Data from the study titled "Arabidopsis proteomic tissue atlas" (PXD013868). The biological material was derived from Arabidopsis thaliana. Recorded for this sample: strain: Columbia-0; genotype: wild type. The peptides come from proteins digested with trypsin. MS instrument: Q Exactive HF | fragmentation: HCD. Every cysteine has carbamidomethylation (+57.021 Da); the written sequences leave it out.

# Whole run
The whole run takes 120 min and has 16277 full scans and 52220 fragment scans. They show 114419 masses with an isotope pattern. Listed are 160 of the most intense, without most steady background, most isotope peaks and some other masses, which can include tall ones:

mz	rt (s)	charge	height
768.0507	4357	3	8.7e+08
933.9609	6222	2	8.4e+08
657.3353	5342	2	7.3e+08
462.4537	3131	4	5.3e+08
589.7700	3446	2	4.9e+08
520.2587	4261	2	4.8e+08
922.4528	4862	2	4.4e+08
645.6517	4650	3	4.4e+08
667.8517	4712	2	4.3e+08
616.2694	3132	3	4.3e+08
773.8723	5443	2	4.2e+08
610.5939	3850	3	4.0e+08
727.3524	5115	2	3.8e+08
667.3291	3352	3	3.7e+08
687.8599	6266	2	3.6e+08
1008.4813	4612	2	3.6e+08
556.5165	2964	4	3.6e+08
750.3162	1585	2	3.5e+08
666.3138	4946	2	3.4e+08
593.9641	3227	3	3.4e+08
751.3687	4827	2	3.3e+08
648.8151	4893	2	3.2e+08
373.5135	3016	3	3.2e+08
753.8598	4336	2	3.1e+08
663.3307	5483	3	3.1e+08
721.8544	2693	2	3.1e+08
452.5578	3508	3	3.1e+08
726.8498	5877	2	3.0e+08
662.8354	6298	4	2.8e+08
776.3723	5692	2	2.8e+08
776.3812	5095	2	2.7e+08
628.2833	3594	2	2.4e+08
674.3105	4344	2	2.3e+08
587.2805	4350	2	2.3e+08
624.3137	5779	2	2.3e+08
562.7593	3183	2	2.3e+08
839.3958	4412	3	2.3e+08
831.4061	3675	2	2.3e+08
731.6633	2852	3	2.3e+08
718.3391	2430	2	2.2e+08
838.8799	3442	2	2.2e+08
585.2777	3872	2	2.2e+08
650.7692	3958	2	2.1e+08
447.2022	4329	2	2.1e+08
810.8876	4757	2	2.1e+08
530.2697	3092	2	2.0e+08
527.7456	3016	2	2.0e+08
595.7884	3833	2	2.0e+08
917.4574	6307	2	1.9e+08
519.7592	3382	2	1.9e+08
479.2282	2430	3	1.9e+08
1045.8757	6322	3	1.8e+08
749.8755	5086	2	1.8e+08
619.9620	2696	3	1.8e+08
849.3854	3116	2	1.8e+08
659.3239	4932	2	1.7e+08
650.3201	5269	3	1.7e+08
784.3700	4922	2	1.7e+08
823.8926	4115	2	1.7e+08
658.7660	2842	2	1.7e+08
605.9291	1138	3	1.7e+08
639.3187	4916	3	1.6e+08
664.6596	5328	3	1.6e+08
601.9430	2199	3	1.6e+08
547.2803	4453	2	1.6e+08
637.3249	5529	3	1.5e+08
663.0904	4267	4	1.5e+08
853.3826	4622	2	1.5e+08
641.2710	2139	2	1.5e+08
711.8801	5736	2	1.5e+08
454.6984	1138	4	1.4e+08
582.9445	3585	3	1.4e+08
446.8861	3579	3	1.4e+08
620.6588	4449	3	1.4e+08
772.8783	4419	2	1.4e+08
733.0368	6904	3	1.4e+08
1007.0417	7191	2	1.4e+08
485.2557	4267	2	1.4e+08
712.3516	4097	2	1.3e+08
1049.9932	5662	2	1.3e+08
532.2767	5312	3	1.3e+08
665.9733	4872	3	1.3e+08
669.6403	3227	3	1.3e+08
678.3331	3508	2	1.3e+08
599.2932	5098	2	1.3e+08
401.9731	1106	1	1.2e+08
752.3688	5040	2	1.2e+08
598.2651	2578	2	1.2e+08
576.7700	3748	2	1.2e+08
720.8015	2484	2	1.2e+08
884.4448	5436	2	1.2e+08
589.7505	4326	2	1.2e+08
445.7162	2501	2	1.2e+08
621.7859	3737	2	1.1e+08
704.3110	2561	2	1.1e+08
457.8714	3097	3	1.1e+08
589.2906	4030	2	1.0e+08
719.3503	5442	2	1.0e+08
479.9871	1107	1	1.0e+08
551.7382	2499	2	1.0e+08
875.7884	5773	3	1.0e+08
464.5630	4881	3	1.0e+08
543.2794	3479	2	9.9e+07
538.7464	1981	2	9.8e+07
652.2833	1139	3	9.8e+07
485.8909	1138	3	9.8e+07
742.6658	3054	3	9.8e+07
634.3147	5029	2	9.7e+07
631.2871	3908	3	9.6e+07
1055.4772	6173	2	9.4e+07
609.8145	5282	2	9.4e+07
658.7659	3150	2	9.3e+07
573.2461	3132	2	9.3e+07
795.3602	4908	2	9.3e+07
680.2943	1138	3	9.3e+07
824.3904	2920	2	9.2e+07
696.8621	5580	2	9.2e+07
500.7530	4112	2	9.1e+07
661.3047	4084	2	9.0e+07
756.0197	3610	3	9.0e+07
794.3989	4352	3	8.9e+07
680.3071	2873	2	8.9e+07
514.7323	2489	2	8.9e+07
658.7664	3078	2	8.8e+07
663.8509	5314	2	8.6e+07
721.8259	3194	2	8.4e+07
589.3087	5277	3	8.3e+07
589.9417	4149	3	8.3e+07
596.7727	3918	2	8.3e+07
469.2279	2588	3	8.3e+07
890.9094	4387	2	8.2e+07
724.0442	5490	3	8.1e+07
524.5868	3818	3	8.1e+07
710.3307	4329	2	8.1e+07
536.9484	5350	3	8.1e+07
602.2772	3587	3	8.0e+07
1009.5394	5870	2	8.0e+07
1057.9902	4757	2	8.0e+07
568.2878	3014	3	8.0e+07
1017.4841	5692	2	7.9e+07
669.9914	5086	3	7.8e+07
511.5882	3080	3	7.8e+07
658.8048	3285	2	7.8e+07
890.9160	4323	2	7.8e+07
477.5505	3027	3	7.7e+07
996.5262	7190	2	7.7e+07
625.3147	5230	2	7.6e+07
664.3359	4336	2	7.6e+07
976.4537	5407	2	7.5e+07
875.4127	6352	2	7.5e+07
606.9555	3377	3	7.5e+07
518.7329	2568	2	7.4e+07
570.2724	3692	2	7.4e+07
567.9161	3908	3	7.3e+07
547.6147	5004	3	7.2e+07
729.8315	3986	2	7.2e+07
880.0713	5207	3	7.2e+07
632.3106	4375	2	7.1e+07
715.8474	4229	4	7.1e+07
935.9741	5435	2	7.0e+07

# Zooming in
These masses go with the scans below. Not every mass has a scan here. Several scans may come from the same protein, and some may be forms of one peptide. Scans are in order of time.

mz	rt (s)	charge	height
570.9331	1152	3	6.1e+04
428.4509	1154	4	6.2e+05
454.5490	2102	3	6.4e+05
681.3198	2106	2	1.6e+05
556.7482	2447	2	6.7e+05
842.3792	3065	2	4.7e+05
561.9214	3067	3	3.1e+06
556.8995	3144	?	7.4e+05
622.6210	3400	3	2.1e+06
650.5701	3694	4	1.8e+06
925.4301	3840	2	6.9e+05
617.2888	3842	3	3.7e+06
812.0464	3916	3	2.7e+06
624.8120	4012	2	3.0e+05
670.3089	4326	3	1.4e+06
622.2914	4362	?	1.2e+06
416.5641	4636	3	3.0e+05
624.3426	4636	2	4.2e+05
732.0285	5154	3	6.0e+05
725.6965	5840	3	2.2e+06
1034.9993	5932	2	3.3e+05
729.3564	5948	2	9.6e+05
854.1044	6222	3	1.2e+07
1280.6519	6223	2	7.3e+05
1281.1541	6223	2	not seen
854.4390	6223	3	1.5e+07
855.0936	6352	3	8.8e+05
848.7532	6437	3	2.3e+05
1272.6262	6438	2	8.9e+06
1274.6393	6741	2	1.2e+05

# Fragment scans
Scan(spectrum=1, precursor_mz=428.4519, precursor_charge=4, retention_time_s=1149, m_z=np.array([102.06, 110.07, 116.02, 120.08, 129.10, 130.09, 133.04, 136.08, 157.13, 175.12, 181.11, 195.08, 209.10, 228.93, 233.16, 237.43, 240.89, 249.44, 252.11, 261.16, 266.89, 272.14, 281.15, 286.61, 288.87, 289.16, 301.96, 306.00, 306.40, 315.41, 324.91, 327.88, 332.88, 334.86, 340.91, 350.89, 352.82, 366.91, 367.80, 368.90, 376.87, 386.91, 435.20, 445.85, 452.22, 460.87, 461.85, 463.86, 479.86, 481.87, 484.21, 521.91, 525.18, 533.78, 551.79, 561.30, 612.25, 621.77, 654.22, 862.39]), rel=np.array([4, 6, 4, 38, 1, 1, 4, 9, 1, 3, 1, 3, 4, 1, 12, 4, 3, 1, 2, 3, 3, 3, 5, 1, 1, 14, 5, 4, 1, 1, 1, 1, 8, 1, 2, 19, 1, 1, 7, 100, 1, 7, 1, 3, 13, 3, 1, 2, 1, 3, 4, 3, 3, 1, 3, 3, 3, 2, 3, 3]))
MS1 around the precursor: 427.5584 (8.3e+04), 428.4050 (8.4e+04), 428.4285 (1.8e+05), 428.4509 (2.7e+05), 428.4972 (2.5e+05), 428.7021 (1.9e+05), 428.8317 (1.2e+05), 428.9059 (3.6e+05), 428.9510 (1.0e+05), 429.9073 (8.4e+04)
Identified fragments: 561.30 [y4], 281.15 [y4²⁺], 862.39 [y7 +GED], 621.77 [y10²⁺ +NHE], 484.21 [y12³⁺ +AH], 521.91 [y13³⁺ +L], 261.16 [b2 +FL], 129.10 [y1-H2O], 130.09 [y1-NH3], 272.14 [y4-H2O²⁺], 233.16 [a2], 102.06 [E immonium], 110.07 [H immonium], 120.08 [F immonium]
Best hit: FLAHNHEGEDEREK
Assignment confidence: highly likely, 90%
Source protein: Cation/H(+) antiporter 25 (CHX25, Q9FGH6)

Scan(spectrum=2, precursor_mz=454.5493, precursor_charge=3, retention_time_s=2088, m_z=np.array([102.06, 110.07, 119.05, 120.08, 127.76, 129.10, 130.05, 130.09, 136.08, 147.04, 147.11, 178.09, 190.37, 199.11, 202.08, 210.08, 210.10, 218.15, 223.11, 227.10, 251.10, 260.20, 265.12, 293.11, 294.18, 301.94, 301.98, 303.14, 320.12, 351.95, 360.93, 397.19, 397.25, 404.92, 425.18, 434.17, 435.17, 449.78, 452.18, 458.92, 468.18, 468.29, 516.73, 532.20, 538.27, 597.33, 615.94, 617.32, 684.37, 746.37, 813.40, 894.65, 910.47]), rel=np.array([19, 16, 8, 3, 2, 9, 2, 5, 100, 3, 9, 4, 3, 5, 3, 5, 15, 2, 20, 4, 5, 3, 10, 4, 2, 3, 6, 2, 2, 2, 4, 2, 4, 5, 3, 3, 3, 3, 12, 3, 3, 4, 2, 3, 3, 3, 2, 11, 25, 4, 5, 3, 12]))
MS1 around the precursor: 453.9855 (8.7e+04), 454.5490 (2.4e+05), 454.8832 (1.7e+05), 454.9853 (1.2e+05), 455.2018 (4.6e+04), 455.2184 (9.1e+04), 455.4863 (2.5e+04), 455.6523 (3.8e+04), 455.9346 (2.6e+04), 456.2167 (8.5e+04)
Identified fragments: 147.11 [y1 +K], 260.20 [y2 +L], 397.25 [y3 +H], 468.29 [y4 +A], 597.33 [y5 +E], 684.37 [y6 +S], 813.40 [y7 +E], 910.47 [y8 +P], 251.10 [b2 +YS], 452.18 [b4 +SN], 129.10 [y1-H2O], 130.09 [y1-NH3], 320.12 [b3-H2O], 434.17 [b4-H2O], 532.20 [b5-NH3], 223.11 [a2], 199.11 [PE-CO internal], 202.08 [SN internal], 227.10 [PE internal], 425.18 [SEAH internal], 102.06 [E immonium], 110.07 [H immonium], 136.08 [Y immonium]
Best hit: YSSNPESEAHLK
Assignment confidence: almost certain, 99%
Source protein: 3-hydroxyisobutyryl-CoA hydrolase-like protein 3, mitochondrial (At4g13360, Q9T0K7)

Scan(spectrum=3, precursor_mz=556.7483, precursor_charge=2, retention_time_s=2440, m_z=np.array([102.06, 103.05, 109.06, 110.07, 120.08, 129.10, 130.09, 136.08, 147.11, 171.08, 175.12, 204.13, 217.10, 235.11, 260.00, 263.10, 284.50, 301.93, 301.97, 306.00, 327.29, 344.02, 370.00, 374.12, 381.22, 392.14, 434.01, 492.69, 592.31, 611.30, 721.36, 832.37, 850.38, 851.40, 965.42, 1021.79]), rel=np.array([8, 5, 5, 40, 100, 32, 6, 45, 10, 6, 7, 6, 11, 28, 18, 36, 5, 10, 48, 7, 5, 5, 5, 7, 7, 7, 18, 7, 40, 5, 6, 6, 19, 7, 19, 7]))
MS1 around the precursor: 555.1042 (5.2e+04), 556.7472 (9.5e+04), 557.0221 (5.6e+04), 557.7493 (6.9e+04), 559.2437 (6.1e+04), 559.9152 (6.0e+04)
Identified fragments: 147.11 [y1 +K], 381.22 [y3 +YA], 592.31 [y5 +PN], 721.36 [y6 +E], 850.38 [y7 +E], 965.42 [y8 +D], 263.10 [b2 +FD], 392.14 [b3 +E], 129.10 [y1-H2O], 130.09 [y1-NH3], 832.37 [y7-H2O], 235.11 [a2], 102.06 [E immonium], 120.08 [F immonium], 136.08 [Y immonium]
Best hit: FDEEPNYAK
Assignment confidence: almost certain, 99%
Source protein: non-specific serine/threonine protein kinase (AT9943_LOCUS10040, A0A7G2EM74)

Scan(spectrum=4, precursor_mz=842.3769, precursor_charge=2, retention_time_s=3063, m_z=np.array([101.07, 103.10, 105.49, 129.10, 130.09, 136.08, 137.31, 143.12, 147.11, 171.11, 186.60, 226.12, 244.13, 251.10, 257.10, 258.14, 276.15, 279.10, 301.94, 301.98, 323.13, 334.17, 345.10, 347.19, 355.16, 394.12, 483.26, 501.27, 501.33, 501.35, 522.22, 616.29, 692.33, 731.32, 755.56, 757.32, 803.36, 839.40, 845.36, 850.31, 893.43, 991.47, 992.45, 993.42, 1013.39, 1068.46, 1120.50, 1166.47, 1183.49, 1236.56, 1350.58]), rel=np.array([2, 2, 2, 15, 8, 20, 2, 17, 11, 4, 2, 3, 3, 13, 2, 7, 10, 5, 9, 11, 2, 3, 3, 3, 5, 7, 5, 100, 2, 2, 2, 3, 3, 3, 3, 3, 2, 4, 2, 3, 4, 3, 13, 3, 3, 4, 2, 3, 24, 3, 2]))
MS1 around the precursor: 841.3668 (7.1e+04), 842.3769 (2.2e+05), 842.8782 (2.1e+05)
Identified fragments: 147.11 [y1 +K], 276.15 [y2 +E], 347.19 [y3 +A], 501.27 [y5 +PG], 616.29 [y6 +D], 731.32 [y7 +D], 845.36 [y8 +N], 992.45 [y9 +F], 1350.58 [y12 +DDK], 757.32 [y13²⁺ +Y], 171.11 [b2 +GI], 334.17 [b3 +Y], 692.33 [b6 +DDK], 839.40 [b7 +F], 1068.46 [b9 +ND], 1183.49 [b10 +D], 129.10 [y1-H2O], 130.09 [y1-NH3], 258.14 [y2-H2O], 483.26 [y5-H2O], 1166.47 [b10-NH3], 143.12 [a2], 226.12 [PGA internal], 244.13 [DK internal], 251.10 [YD-CO internal], 279.10 [YD internal], 345.10 [NDD internal], 355.16 [PGAE internal], 394.12 [YDD internal], 522.22 [YDDK internal], 136.08 [Y immonium]
Best hit: GIYDDKFNDDPGAEK
Assignment confidence: almost certain, 99%
Source protein: SART-1 family protein DOT2 (DOT2, Q9LFE0)

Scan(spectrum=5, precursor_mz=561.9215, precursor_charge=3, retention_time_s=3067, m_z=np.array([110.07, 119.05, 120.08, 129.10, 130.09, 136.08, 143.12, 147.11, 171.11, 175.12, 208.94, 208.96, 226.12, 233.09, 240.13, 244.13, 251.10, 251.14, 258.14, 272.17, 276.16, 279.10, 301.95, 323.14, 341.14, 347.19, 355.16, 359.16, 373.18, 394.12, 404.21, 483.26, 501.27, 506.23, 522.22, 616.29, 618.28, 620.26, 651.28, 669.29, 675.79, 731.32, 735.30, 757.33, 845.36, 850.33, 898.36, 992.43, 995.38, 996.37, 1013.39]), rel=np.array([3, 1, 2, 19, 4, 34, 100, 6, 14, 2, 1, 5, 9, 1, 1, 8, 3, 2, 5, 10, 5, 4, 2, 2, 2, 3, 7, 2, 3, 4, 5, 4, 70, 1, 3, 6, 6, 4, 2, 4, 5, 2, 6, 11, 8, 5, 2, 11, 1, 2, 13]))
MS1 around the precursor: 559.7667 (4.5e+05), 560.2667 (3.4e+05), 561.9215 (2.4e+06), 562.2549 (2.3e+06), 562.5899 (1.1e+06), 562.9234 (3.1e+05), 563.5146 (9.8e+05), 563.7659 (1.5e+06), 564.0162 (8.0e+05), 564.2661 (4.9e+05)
The same neutral mass as scan 4, in a different charge state and at about the same time. Shared peaks include that scan's y2, y3, y5, y6, y7, y8, y9 and y13²⁺.
Identified fragments: 147.11 [y1 +K], 276.16 [y2 +E], 347.19 [y3 +A], 404.21 [y4 +G], 501.27 [y5 +P], 251.14 [y5²⁺], 616.29 [y6 +D], 731.32 [y7 +D], 845.36 [y8 +N], 992.43 [y9 +F], 618.28 [y11²⁺ +DK], 675.79 [y12²⁺ +D], 757.33 [y13²⁺ +Y], 171.11 [b2 +GI], 669.29 [b12²⁺], 129.10 [y1-H2O], 130.09 [y1-NH3], 258.14 [y2-H2O], 483.26 [y5-H2O], 143.12 [a2], 226.12 [PGA internal], 244.13 [DK internal], 251.10 [YD-CO internal], 279.10 [YD internal], 341.14 [DPGA internal], 355.16 [PGAE internal], 359.16 [DDK internal], 394.12 [YDD internal], 506.23 [DDKF internal], 522.22 [YDDK internal], 120.08 [F immonium], 136.08 [Y immonium]
Best hit: GIYDDKFNDDPGAEK
Assignment confidence: almost certain, 99%
Source protein: SART-1 family protein DOT2 (DOT2, Q9LFE0)

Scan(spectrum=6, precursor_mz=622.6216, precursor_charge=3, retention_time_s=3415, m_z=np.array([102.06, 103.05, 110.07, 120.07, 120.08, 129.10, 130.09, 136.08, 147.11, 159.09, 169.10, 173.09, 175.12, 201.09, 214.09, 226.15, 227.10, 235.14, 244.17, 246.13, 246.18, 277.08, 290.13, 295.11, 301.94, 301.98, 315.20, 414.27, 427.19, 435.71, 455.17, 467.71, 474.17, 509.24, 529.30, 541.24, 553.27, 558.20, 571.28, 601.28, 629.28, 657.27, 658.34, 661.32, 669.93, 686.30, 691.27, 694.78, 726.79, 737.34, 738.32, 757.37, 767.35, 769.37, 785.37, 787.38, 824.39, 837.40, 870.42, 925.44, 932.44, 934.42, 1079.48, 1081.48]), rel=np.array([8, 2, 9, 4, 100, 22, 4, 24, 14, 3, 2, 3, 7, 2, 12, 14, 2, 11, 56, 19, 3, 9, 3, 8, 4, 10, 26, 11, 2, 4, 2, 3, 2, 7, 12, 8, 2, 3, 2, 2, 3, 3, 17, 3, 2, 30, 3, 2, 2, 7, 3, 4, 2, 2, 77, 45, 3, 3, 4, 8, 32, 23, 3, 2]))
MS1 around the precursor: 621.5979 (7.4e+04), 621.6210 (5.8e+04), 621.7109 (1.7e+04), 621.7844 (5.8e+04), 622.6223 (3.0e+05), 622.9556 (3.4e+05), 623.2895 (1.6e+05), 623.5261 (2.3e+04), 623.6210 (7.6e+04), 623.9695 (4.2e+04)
Identified fragments: 147.11 [y1 +K], 244.17 [y2 +P], 315.20 [y3 +A], 414.27 [y4 +V], 529.30 [y5 +D], 658.34 [y6 +E], 787.38 [y7 +E], 934.42 [y8 +M(ox)], 467.71 [y8²⁺], 1081.48 [y9 +F], 541.24 [y9²⁺], 226.15 [b2 +KP], 571.28 [b5 +ESE], 686.30 [b6 +D], 785.37 [b7 +V], 932.44 [b8 +F], 1079.48 [b9 +M(ox)], 726.79 [b12²⁺ +EED], 129.10 [y1-H2O], 130.09 [y1-NH3], 769.37 [y7-H2O], 870.42 [y8-CH4SO], 435.71 [y8-CH4SO²⁺], 509.24 [y9-CH4SO²⁺], 169.10 [b3-H2O²⁺], 553.27 [b5-H2O], 767.35 [b7-H2O], 757.37 [a7], 601.28 [parent-CH4SO³⁺], 227.10 [PE internal], 277.08 [M(ox)E internal], 295.11 [FM(ox) internal], 558.20 [PESED internal], 657.27 [PESEDV internal], 102.06 [E immonium], 120.08 [F immonium]
Best hit: KPESEDVFM(ox)EEDVAPK
Assignment confidence: almost certain, 99%
Source protein: SART-1 family protein DOT2 (DOT2, Q9LFE0)

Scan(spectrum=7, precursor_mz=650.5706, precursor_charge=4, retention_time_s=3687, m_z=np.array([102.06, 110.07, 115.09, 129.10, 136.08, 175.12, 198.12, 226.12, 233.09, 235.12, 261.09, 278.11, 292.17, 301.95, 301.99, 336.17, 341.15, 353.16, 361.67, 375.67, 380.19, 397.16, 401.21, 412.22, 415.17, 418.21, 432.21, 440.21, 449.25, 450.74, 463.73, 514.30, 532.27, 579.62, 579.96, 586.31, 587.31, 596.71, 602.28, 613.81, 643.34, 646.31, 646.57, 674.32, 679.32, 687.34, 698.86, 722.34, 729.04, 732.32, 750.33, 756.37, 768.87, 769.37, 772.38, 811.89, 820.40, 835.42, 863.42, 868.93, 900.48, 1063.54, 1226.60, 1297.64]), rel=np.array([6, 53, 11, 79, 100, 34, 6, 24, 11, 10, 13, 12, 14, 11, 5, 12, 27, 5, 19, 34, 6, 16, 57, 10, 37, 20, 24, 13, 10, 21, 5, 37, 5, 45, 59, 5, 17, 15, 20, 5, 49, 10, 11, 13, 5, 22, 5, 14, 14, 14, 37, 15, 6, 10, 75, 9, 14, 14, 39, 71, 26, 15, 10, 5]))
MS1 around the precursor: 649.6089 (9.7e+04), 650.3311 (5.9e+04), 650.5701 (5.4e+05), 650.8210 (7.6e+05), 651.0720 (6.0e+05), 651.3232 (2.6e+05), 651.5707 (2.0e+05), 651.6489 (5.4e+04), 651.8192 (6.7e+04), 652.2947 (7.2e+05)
Identified fragments: 175.12 [y1 +R], 401.21 [y3 +PE], 514.30 [y4 +L], 643.34 [y5 +E], 772.38 [y6 +E], 900.48 [y7 +K], 450.74 [y7²⁺], 1063.54 [y8 +Y], 532.27 [y8²⁺], 1226.60 [y9 +Y], 613.81 [y9²⁺], 1297.64 [y10 +A], 698.86 [y11²⁺ +V], 756.37 [y12²⁺ +D], 820.40 [y13²⁺ +Q], 868.93 [y14²⁺ +P], 579.62 [y14³⁺], 729.04 [y18³⁺], 278.11 [b2 +YN], 415.17 [b3 +H], 750.33 [b6 +PTH], 375.67 [b6²⁺], 863.42 [b7 +L], 432.21 [b7²⁺], 602.28 [b10²⁺ +PQD], 687.34 [b12²⁺ +VA], 768.87 [b13²⁺ +Y], 811.89 [y13-NH3²⁺], 261.09 [b2-NH3], 397.16 [b3-H2O], 732.32 [b6-H2O], 722.34 [a6], 835.42 [a7], 646.31 [parent-NH3⁴⁺], 198.12 [PQ-CO internal], 226.12 [PQ internal], 235.12 [HP internal], 292.17 [YK internal], 336.17 [HPT internal], 341.15 [PQD internal], 440.21 [PQDV internal], 449.25 [PTHL internal], 102.06 [E immonium], 110.07 [H immonium], 136.08 [Y immonium], 579.96 [y14³⁺+i], 646.57 [parent-NH3⁴⁺+i], 769.37 [b13²⁺+i]
Best hit: YNHPTHLPQDVAYYKEELPER
Assignment confidence: almost certain, 99%
Source protein: Zinc finger CCCH domain-containing protein 3 (At1g04990, Q94AD9)

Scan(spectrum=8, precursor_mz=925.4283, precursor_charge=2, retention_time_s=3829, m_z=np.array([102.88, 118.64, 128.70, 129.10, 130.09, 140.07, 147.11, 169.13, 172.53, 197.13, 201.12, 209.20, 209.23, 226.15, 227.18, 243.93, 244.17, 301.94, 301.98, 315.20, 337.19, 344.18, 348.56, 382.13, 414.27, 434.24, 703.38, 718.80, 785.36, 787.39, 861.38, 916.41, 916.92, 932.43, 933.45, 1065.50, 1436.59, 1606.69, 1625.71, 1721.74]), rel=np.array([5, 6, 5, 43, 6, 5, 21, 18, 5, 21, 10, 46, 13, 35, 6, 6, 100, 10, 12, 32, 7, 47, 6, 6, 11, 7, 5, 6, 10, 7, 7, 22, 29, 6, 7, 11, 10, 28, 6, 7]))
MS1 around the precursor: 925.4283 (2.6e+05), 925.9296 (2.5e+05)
Relative to scan 6, this peptide measures about 16.00 Da lighter. Shared peaks include scan 6's b2, b7, b8, y1, y2, y3, y4 and y7. Moved by the same mass, divided by the ion's charge: that scan's b12²⁺ to 718.80, y9 to 1065.50.
Identified fragments: 147.11 [y1 +K], 244.17 [y2 +P], 315.20 [y3 +A], 414.27 [y4 +V], 787.39 [y7 +EED], 1065.50 [y9 +FM], 1721.74 [y15], 861.38 [y15²⁺], 226.15 [b2 +KP], 785.36 [b7], 932.43 [b8 +F], 1436.59 [b12], 718.80 [b12²⁺], 1606.69 [b14 +VA], 129.10 [y1-H2O], 130.09 [y1-NH3], 337.19 [b3-H2O], 916.92 [parent-NH3²⁺]
Best hit: KPESEDVFMEEDVAPK
Assignment confidence: almost certain, 99%
Source protein: SART-1 family protein DOT2 (DOT2, Q9LFE0)

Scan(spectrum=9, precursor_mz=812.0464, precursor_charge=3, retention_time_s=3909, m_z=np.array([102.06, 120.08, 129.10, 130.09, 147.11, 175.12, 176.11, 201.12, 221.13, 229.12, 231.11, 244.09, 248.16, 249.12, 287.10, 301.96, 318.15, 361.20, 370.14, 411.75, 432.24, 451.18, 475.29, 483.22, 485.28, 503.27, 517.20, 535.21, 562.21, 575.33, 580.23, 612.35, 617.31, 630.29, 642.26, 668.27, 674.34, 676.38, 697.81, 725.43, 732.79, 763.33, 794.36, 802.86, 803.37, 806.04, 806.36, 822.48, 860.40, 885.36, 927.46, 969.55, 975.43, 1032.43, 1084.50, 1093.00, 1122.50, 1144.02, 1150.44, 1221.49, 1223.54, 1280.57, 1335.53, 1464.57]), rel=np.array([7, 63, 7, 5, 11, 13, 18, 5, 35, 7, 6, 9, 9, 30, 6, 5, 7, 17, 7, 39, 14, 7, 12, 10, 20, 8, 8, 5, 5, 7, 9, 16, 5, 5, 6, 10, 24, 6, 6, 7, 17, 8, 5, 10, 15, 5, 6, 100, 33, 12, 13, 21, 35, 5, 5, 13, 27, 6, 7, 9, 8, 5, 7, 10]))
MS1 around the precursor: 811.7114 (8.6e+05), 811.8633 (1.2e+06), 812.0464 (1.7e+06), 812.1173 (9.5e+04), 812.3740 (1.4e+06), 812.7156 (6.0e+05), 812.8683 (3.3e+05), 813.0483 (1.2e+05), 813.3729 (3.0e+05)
Identified fragments: 147.11 [y1 +K], 248.16 [y2 +T], 475.29 [y4 +NL], 612.35 [y5 +H], 725.43 [y6 +I], 822.48 [y7 +P], 411.75 [y7²⁺], 969.55 [y8 +F], 485.28 [y8²⁺], 927.46 [y16²⁺], 1093.00 [y19²⁺ +SDE], 249.12 [b2 +FT], 451.18 [b4 +SD], 580.23 [b5 +E], 1150.44 [b10], 1221.49 [b11 +A], 1335.53 [b12 +N], 668.27 [b12²⁺], 1464.57 [b13 +E], 732.79 [b13²⁺], 1144.02 [b20²⁺], 129.10 [y1-H2O], 130.09 [y1-NH3], 806.36 [y14-NH3²⁺], 231.11 [b2-H2O], 318.15 [b3-H2O], 562.21 [b5-H2O], 221.13 [a2], 806.04 [parent-NH3³⁺], 244.09 [NE internal], 575.33 [PIHNL internal], 676.38 [PIHNLT internal], 102.06 [E immonium], 120.08 [F immonium]
Best hit: FTSDEPKDDDANEFPIHNLTK with an M+1 precursor
Assignment confidence: almost certain, 99%
Source protein: Acylamino-acid-releasing enzyme (AARE, Q84LM4)

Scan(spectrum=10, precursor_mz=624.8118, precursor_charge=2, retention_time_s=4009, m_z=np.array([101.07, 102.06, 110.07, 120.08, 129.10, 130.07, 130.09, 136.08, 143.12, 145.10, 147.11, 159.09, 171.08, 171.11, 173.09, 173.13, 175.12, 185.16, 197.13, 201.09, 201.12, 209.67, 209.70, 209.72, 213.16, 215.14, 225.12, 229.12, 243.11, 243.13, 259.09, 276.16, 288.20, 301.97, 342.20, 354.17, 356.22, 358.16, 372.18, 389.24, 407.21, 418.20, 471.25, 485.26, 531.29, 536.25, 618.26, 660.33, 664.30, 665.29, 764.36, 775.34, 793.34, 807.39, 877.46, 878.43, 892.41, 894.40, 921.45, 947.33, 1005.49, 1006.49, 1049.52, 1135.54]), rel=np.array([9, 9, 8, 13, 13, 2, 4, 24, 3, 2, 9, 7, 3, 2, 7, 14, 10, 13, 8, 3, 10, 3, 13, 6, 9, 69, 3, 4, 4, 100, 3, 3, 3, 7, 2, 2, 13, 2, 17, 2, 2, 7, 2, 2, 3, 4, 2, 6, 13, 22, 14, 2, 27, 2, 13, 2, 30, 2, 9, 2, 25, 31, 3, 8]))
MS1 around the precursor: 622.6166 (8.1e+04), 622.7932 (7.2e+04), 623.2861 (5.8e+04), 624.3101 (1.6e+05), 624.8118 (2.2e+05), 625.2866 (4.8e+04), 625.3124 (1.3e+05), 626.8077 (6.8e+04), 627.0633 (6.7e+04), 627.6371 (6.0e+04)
Identified fragments: 175.12 [y1 +R], 407.21 [y3 +TM], 536.25 [y4 +E], 665.29 [y5 +E], 764.36 [y6 +V], 1006.49 [y8 +EL], 1135.54 [y9 +E], 243.13 [b2 +IE], 372.18 [b3 +E], 485.26 [b4 +L], 225.12 [b2-H2O], 354.17 [b3-H2O], 215.14 [a2], 185.16 [LV-CO internal], 201.12 [VE-CO internal], 213.16 [LV internal], 229.12 [VE internal], 259.09 [EE internal], 342.20 [ELV internal], 102.06 [E immonium]
Best hit: IEELVEETMR
Assignment confidence: almost certain, 99%
Source protein: hypothetical protein (AT9943_LOCUS7005, A0A7G2E9V2)

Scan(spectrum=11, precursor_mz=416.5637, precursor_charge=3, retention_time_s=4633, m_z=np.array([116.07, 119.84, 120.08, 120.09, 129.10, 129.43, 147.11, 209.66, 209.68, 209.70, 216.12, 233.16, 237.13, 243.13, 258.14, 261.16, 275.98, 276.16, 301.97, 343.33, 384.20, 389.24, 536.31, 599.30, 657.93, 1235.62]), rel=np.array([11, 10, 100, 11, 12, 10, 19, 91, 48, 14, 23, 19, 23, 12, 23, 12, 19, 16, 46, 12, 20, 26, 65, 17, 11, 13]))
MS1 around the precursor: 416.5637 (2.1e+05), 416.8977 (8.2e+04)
Identified fragments: 147.11 [y1 +K], 276.16 [y2 +E], 389.24 [y3 +L], 536.31 [y4 +F], 237.13 [b2 +VH], 384.20 [b3 +F], 599.30 [b5 +SQ], 129.10 [y1-H2O], 258.14 [y2-H2O], 243.13 [LE internal], 261.16 [LF internal], 120.08 [F immonium]
Best hit: VHFSQLFLEK
Assignment confidence: almost certain, 99%
Source protein: LIM domain-containing protein PLIM2c (PLIM2C, Q500W4)

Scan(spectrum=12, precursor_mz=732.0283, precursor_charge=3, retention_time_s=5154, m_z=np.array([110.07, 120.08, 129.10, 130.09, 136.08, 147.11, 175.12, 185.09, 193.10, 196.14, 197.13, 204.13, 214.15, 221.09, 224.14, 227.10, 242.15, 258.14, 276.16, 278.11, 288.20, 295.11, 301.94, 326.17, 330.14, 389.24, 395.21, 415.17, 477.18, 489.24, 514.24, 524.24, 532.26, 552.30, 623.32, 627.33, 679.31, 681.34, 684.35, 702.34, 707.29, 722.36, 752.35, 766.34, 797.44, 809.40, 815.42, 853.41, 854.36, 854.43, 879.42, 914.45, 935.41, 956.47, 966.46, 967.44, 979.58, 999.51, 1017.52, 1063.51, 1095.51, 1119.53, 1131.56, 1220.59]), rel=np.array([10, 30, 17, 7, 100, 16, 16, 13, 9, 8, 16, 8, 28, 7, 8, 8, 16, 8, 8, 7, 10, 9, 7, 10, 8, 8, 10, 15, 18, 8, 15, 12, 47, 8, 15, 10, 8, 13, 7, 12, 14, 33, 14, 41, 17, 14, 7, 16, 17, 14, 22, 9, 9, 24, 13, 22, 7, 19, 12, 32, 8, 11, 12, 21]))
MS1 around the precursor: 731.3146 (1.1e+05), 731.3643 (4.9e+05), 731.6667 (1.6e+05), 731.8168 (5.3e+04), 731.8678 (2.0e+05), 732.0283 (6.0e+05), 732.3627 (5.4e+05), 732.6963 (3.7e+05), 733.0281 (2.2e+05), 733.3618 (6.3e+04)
Identified fragments: 175.12 [y1 +R], 288.20 [y2 +I], 679.31 [y5 +M(ox)DE], 766.34 [y6 +S], 879.42 [y7 +I], 966.46 [y8 +S], 1063.51 [y9 +P], 532.26 [y9²⁺], 278.11 [b2 +SW(kyn)], 415.17 [b3 +H], 514.24 [b4 +V], 627.33 [b5 +L], 684.35 [b6 +G], 797.44 [b7 +L], 1017.52 [b9 +GY], 1131.56 [b10 +N], 702.34 [y6-CH4SO], 815.42 [y7-CH4SO], 999.51 [b9-H2O], 185.09 [PS internal], 193.10 [GY-CO internal], 221.09 [GY internal], 110.07 [H immonium], 136.08 [Y immonium]
Best hit: SW(kyn)HVLGLGYNPSISM(ox)DEIR
Assignment confidence: highly likely, 85%
Source protein: Galacturonosyltransferase 8 (GAUT8, Q9LSG3)

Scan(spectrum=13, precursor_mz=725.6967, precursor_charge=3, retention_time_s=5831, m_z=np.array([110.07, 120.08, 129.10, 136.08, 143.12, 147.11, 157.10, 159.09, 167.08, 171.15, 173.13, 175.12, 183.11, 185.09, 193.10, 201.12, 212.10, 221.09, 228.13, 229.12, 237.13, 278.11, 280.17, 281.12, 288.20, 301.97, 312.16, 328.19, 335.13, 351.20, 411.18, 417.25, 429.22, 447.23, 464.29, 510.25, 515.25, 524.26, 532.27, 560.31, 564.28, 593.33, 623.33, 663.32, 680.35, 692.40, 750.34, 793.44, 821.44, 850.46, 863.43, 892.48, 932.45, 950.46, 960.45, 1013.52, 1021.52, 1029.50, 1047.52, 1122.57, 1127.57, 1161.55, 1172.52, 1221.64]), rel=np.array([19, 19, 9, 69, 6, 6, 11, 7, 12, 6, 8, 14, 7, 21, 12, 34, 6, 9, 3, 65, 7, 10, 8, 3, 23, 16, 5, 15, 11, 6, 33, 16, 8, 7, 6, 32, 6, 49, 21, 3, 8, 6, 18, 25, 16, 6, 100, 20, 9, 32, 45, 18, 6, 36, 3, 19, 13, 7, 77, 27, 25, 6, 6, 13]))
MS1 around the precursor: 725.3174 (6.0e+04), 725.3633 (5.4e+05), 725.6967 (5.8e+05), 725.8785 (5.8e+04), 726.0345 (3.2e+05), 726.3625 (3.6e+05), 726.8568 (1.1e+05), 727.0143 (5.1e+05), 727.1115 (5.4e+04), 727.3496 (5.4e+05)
Identified fragments: 175.12 [y1 +R], 288.20 [y2 +I], 417.25 [y3 +E], 532.27 [y4 +D], 663.32 [y5 +M], 750.34 [y6 +S], 863.43 [y7 +I], 950.46 [y8 +S], 1047.52 [y9 +P], 524.26 [y9²⁺], 1161.55 [y10 +N], 411.18 [b3 +SWH], 510.25 [b4 +V], 623.33 [b5 +L], 680.35 [b6 +G], 793.44 [b7 +L], 850.46 [b8 +G], 1013.52 [b9 +Y], 1127.57 [b10 +N], 932.45 [y8-H2O], 1029.50 [y9-H2O], 157.10 [PS-CO internal], 167.08 [PS-H2O internal], 173.13 [SI-CO internal], 183.11 [SI-H2O internal], 185.09 [PS internal], 193.10 [GY-CO internal], 201.12 [SI internal], 212.10 [NP internal], 221.09 [GY internal], 228.13 [GLG internal], 237.13 [HV internal], 278.11 [YN internal], 335.13 [GYN internal], 110.07 [H immonium], 136.08 [Y immonium], 159.09 [W immonium]
Best hit: SWHVLGLGYNPSISMDEIR with an M+1 precursor
Assignment confidence: almost certain, 99%
Source protein: Galacturonosyltransferase 8 (GAUT8, Q9LSG3)

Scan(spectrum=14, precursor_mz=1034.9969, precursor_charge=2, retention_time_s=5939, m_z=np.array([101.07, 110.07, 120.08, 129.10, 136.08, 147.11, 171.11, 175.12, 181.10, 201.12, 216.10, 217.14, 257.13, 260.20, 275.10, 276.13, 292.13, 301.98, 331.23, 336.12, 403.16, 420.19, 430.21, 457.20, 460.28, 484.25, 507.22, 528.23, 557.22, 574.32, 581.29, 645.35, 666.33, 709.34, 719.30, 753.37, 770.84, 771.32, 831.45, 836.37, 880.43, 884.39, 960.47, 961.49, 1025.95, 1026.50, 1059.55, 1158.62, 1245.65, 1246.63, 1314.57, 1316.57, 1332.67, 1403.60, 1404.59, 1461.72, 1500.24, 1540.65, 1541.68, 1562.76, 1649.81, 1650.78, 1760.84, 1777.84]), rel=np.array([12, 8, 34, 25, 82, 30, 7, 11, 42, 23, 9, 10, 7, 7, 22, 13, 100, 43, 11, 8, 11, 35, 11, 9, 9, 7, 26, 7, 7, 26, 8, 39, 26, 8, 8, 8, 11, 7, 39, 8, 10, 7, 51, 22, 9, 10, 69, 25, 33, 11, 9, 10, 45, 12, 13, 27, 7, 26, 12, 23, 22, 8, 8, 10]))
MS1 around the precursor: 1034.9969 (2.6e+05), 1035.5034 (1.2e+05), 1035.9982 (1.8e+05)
Identified fragments: 147.11 [y1 +K], 260.20 [y2 +L], 331.23 [y3 +A], 460.28 [y4 +E], 574.32 [y5 +N], 645.35 [y6 +A], 831.45 [y7 +W], 960.47 [y8 +E], 1059.55 [y9 +V], 1158.62 [y10 +V], 1245.65 [y11 +S], 1332.67 [y12 +S], 1461.72 [y13 +E], 1562.76 [y14 +T], 1649.81 [y15 +S], 1777.84 [y16 +Q], 292.13 [b2 +YQ], 420.19 [b3 +Q], 507.22 [b4 +S], 129.10 [y1-H2O], 1760.84 [y16-NH3], 880.43 [y16-H2O²⁺], 275.10 [b2-NH3], 403.16 [b3-NH3], 719.30 [b6-H2O], 1026.50 [parent-NH3²⁺], 216.10 [QS internal], 257.13 [QQ internal], 101.07 [Q immonium], 136.08 [Y immonium]
Best hit: YQQSTESSVVEWANEALK
Assignment confidence: almost certain, 99%
Source protein: 3-hydroxyisobutyryl-CoA hydrolase-like protein 3, mitochondrial (At4g13360, Q9T0K7)

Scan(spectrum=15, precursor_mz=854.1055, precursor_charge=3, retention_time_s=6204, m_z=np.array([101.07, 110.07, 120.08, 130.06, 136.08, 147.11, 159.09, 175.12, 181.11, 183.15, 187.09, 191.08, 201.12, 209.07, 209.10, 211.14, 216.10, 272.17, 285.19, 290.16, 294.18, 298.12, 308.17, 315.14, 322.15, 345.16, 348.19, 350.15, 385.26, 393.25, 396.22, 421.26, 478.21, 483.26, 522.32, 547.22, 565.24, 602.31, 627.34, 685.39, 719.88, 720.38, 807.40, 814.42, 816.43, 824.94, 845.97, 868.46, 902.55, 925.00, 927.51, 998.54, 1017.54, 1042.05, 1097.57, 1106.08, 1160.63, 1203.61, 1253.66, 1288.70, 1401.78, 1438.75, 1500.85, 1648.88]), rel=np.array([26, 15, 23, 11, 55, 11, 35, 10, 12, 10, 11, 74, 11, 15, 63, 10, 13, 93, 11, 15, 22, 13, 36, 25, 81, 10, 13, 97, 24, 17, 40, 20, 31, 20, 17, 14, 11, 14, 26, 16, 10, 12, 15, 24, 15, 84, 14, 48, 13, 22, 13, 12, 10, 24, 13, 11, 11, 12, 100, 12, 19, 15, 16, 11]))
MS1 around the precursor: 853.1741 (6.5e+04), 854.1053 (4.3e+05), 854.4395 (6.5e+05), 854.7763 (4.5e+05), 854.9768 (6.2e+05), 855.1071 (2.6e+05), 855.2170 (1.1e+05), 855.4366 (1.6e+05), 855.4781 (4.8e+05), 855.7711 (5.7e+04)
Identified fragments: 175.12 [y1 +R], 272.17 [y2 +P], 385.26 [y3 +I], 522.32 [y4 +H], 814.42 [y6 +EY], 927.51 [y7 +I], 1253.66 [y10 +PTQ], 627.34 [y10²⁺], 1438.75 [y12 +GQ], 719.88 [y12²⁺], 1648.88 [y14 +PL], 824.94 [y14²⁺], 868.46 [y15²⁺ +S], 925.00 [y16²⁺ +L], 998.54 [y17²⁺ +F], 1042.05 [y18²⁺ +S], 1106.08 [y19²⁺ +Q], 350.15 [b2 +YW], 478.21 [b3 +Q], 565.24 [b4 +S], 816.43 [y14-NH3²⁺], 1097.57 [y19-NH3²⁺], 547.22 [b4-H2O], 322.15 [a2], 183.15 [PL-CO internal], 201.12 [LS internal], 211.14 [PL internal], 216.10 [QS internal], 315.14 [WQ internal], 348.19 [SFL internal], 396.22 [PLGQ internal], 101.07 [Q immonium], 110.07 [H immonium], 120.08 [F immonium], 136.08 [Y immonium], 159.09 [W immonium], 720.38 [y12²⁺+i]
Best hit: YWQSFLSPLGQPTQIEYHIPR
Assignment confidence: almost certain, 99%
Source protein: Beta-galactosidase 11 (BGAL11, Q9SCV1)
Probably mixed in: HAVIQEEPLWIVFK, charge 2, m/z 854.98; its peaks: 147.11 [y1], 209.10 [b2], 294.18 [y2], 308.17 [b3], 393.25 [y3], 421.26 [b4], 807.40 [b7], 902.55 [y7], 1017.54 [b9], 1160.63 [y9], 1401.78 [y11], 1500.85 [y12]

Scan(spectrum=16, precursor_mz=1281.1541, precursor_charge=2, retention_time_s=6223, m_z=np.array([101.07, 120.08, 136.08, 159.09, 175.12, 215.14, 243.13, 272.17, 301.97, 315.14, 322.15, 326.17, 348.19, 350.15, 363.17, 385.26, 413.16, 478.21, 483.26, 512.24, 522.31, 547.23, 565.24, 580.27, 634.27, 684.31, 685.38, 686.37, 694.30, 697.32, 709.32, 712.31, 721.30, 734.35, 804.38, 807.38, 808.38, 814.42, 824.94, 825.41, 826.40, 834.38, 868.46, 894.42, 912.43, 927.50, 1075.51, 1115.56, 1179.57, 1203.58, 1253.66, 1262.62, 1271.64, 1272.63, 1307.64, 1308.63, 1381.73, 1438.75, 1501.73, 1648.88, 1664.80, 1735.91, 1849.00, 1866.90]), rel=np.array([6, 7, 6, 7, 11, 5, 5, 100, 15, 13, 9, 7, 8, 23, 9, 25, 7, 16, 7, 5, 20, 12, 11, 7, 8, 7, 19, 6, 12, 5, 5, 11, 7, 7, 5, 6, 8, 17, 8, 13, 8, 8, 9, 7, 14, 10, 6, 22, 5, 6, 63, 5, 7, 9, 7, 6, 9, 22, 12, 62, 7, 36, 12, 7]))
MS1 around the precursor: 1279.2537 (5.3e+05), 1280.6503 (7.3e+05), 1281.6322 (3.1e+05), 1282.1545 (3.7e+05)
Identified fragments: 175.12 [y1 +R], 272.17 [y2 +P], 385.26 [y3 +I], 522.31 [y4 +H], 685.38 [y5 +Y], 814.42 [y6 +E], 927.50 [y7 +I], 1253.66 [y10 +PTQ], 1381.73 [y11 +Q], 1438.75 [y12 +G], 1648.88 [y14 +PL], 824.94 [y14²⁺], 1735.91 [y15 +S], 868.46 [y15²⁺], 1849.00 [y16 +L], 350.15 [b2 +YW], 478.21 [b3 +Q], 565.24 [b4 +S], 712.31 [b5 +F], 912.43 [b7 +LS], 1307.64 [b11], 547.23 [b4-H2O], 694.30 [b5-H2O], 807.38 [b6-H2O], 894.42 [b7-H2O], 322.15 [a2], 684.31 [a5], 1271.64 [parent-H2O²⁺], 215.14 [IE-CO internal], 243.13 [IE internal], 315.14 [WQ internal], 348.19 [SFL internal], 363.17 [QSF internal], 101.07 [Q immonium], 120.08 [F immonium], 136.08 [Y immonium], 159.09 [W immonium], 808.38 [b6-H2O+i]
Best hit: YWQSFLSPLGQPTQIEYHIPR with an M+1 precursor
Assignment confidence: almost certain, 99%
Source protein: Beta-galactosidase 11 (BGAL11, Q9SCV1)

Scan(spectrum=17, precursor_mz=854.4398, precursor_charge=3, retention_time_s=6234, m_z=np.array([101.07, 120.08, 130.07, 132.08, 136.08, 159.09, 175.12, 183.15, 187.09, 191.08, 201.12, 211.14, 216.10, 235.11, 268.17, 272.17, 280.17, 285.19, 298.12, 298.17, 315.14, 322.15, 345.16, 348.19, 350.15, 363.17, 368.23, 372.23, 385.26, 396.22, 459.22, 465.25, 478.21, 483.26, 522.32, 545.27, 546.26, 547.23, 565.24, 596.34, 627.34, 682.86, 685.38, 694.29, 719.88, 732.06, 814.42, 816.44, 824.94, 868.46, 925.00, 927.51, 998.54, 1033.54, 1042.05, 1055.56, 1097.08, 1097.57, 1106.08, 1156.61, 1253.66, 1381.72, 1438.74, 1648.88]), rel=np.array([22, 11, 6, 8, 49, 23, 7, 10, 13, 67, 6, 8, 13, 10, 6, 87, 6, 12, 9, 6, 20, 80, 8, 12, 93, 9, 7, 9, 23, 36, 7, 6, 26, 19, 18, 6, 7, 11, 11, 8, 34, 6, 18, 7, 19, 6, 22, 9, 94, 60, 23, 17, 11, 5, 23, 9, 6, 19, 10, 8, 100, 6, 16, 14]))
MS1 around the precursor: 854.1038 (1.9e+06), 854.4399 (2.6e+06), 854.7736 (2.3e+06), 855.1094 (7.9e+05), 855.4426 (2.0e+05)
Identified fragments: 175.12 [y1 +R], 272.17 [y2 +P], 385.26 [y3 +I], 522.32 [y4 +H], 685.38 [y5 +Y], 814.42 [y6 +E], 927.51 [y7 +I], 1055.56 [y8 +Q], 1156.61 [y9 +T], 1253.66 [y10 +P], 627.34 [y10²⁺], 1381.72 [y11 +Q], 1438.74 [y12 +G], 719.88 [y12²⁺], 1648.88 [y14 +PL], 824.94 [y14²⁺], 868.46 [y15²⁺ +S], 925.00 [y16²⁺ +L], 998.54 [y17²⁺ +F], 1042.05 [y18²⁺ +S], 1106.08 [y19²⁺ +Q], 350.15 [b2 +YW], 478.21 [b3 +Q], 565.24 [b4 +S], 368.23 [y3-NH3], 682.86 [y11-NH3²⁺], 1033.54 [y18-NH3²⁺], 1097.08 [y19-H2O²⁺], 1097.57 [y19-NH3²⁺], 547.23 [b4-H2O], 694.29 [b5-H2O], 322.15 [a2], 183.15 [PL-CO internal], 201.12 [LS internal], 211.14 [PL internal], 216.10 [QS internal], 235.11 [SF internal], 268.17 [PLG internal], 280.17 [LSP-H2O internal], 298.17 [LSP internal], 315.14 [WQ internal], 345.16 [QSF-H2O internal], 348.19 [SFL internal], 363.17 [QSF internal], 396.22 [PLGQ internal], 101.07 [Q immonium], 120.08 [F immonium], 136.08 [Y immonium], 159.09 [W immonium]
Best hit: YWQSFLSPLGQPTQIEYHIPR with an M+1 precursor
Assignment confidence: almost certain, 99%
Source protein: Beta-galactosidase 11 (BGAL11, Q9SCV1)

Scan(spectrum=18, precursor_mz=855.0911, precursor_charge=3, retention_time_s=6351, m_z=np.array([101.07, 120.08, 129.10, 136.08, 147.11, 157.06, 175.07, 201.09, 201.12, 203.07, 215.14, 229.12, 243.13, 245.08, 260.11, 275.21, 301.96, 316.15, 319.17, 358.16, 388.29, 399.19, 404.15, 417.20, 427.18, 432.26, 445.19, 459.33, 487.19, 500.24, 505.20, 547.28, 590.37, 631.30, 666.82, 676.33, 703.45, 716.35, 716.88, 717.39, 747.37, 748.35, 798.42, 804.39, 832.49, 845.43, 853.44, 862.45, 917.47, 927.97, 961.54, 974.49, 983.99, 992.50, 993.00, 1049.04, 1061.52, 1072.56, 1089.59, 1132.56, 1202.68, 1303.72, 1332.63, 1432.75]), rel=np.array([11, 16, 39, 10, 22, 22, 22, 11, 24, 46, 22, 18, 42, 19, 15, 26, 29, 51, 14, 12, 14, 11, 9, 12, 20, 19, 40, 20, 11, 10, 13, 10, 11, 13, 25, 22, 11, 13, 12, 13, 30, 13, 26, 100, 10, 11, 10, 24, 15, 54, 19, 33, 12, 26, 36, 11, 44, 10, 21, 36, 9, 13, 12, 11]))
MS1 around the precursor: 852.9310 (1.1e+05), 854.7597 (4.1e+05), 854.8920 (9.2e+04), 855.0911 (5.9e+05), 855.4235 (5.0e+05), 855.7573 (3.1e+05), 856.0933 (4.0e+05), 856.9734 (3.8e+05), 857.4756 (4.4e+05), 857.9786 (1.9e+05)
Identified fragments: 319.17 [y3 +GSR], 432.26 [y4 +L], 547.28 [y5 +D], 676.33 [y6 +E], 747.37 [y7 +A], 804.39 [y8 +G], 917.47 [y9 +L], 974.49 [y10 +G], 1061.52 [b9], 1132.56 [b10 +A], 631.30 [b11²⁺ +E], 1332.63 [b12 +A], 666.82 [b12²⁺], 716.35 [b13²⁺ +V], 316.15 [DLS internal], 358.16 [EDL internal]
Best hit: DKLDLSM(ox)LEAEAVASGLGAEDLGSR
Assignment confidence: almost certain, 98%
Source protein: SART-1 family protein DOT2 (DOT2, Q9LFE0)

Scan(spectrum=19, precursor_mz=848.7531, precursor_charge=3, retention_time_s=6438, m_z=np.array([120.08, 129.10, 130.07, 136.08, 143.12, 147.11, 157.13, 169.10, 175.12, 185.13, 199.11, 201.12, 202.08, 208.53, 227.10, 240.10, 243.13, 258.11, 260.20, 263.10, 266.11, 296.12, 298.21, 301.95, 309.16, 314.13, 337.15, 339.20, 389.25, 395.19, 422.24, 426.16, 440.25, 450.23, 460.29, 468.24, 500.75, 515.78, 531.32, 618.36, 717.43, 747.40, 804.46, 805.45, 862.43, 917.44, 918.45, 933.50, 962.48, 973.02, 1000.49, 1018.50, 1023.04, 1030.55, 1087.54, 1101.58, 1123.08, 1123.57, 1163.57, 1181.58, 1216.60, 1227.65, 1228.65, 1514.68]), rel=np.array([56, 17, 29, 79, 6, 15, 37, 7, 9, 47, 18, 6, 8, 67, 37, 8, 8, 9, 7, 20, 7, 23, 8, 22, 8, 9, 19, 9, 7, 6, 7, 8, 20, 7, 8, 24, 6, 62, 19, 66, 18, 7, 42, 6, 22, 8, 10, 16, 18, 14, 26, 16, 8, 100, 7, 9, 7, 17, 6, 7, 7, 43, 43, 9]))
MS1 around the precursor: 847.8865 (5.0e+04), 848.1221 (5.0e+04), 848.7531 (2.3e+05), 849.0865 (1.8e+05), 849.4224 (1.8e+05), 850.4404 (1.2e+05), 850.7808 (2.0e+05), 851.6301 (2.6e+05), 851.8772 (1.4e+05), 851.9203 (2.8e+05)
Identified fragments: 175.12 [y1 +R], 389.25 [y3 +TI], 460.29 [y4 +A], 531.32 [y5 +A], 618.36 [y6 +S], 717.43 [y7 +V], 804.46 [y8 +S], 933.50 [y9 +E], 1030.55 [y10 +P], 515.78 [y10²⁺], 1101.58 [y11 +A], 1216.60 [y12 +D], 169.10 [b2 +AP], 339.20 [b4 +GL], 440.25 [b5 +T], 917.44 [b8 +WYQ], 1018.50 [b9 +T], 1181.58 [b10 +Y], 1514.68 [b13 +FDA], 422.24 [b5-H2O], 1000.49 [b9-H2O], 1163.57 [b10-H2O], 199.11 [PE-CO internal], 227.10 [PE internal], 263.10 [FD internal], 296.12 [PES-H2O internal], 314.13 [PES internal], 426.16 [YFD internal], 120.08 [F immonium], 136.08 [Y immonium], 918.45 [b8+i]
Best hit: APGLTWYQTYFDAPESVSAATIR
Assignment confidence: almost certain, 99%
Source protein: Beta-galactosidase 11 (BGAL11, Q9SCV1)

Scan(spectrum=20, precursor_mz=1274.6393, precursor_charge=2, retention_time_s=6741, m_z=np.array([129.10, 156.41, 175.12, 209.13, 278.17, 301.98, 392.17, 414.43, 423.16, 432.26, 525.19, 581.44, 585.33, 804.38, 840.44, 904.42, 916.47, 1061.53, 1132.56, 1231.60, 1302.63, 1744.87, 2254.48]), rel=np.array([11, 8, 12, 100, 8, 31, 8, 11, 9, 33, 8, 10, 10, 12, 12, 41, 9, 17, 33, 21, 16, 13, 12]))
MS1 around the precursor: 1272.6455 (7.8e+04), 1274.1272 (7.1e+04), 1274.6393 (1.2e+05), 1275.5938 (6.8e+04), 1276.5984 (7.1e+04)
Identified fragments: 175.12 [y1 +R], 432.26 [y4 +LGS], 804.38 [y8], 1061.53 [y11 +SGL], 1132.56 [y12 +A], 1744.87 [y18], 585.33 [b5], 916.47 [b8 +SML]
Best hit: DKLDLSMLEAEAVASGLGAEDLGSR with an M+1 precursor
Assignment confidence: highly likely, 90%
Source protein: SART-1 family protein DOT2 (DOT2, Q9LFE0)

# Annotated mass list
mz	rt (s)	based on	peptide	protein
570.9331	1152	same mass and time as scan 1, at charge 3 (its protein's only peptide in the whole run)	FLAHNHEGEDEREK	CHX25 (rests on one peptide)
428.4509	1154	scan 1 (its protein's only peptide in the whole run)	FLAHNHEGEDEREK	CHX25 (rests on one peptide)
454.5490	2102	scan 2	YSSNPESEAHLK	At4g13360
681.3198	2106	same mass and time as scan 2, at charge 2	YSSNPESEAHLK	At4g13360
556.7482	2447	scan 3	FDEEPNYAK	non-specific serine/threonine protein kinase (A0A7G2EM74)
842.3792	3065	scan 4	GIYDDKFNDDPGAEK	DOT2
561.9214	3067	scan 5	GIYDDKFNDDPGAEK	DOT2
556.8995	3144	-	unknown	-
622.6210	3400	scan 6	KPESEDVFM(ox)EEDVAPK	DOT2
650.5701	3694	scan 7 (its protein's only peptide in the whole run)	YNHPTHLPQDVAYYKEELPER	At1g04990 (rests on one peptide)
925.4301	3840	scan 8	KPESEDVFMEEDVAPK	DOT2
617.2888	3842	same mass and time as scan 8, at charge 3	KPESEDVFMEEDVAPK	DOT2
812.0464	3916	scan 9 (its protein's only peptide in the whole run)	FTSDEPKDDDANEFPIHNLTK with an M+1 precursor	AARE (rests on one peptide)
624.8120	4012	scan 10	IEELVEETMR	hypothetical protein (A0A7G2E9V2)
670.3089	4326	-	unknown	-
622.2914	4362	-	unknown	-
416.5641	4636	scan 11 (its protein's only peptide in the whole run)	VHFSQLFLEK	PLIM2C (rests on one peptide)
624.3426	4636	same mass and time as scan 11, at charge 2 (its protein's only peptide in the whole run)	VHFSQLFLEK	PLIM2C (rests on one peptide)
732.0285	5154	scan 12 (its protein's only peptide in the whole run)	SW(kyn)HVLGLGYNPSISM(ox)DEIR	GAUT8 (rests on one peptide)
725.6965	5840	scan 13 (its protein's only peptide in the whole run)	SWHVLGLGYNPSISMDEIR with an M+1 precursor	GAUT8 (rests on one peptide)
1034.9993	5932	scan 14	YQQSTESSVVEWANEALK	At4g13360
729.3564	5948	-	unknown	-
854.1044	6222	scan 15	YWQSFLSPLGQPTQIEYHIPR	BGAL11
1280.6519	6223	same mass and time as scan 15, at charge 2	YWQSFLSPLGQPTQIEYHIPR	BGAL11
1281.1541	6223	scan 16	YWQSFLSPLGQPTQIEYHIPR with an M+1 precursor	BGAL11
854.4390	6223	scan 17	YWQSFLSPLGQPTQIEYHIPR with an M+1 precursor	BGAL11
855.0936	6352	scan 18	DKLDLSM(ox)LEAEAVASGLGAEDLGSR	DOT2
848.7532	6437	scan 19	APGLTWYQTYFDAPESVSAATIR	BGAL11
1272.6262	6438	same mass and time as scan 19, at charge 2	APGLTWYQTYFDAPESVSAATIR	BGAL11
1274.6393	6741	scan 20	DKLDLSMLEAEAVASGLGAEDLGSR with an M+1 precursor	DOT2

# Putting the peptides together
- Scans 2 and 14: 2 peptides of 3-hydroxyisobutyryl-CoA hydrolase-like protein 3, mitochondrial (At4g13360, Q9T0K7). These scans cover residues 267-278 and 304-321 of its 421 residues.
- Scans 4, 5, 6, 8, 18 and 20: 3 peptides of SART-1 family protein DOT2 (DOT2, Q9LFE0). These scans cover residues 310-324, 405-429 and 564-579 of its 820 residues.
- Scans 15, 16, 17 and 19: 2 peptides of Beta-galactosidase 11 (BGAL11, Q9SCV1). These scans cover residues 629-651 and 670-690 of its 845 residues.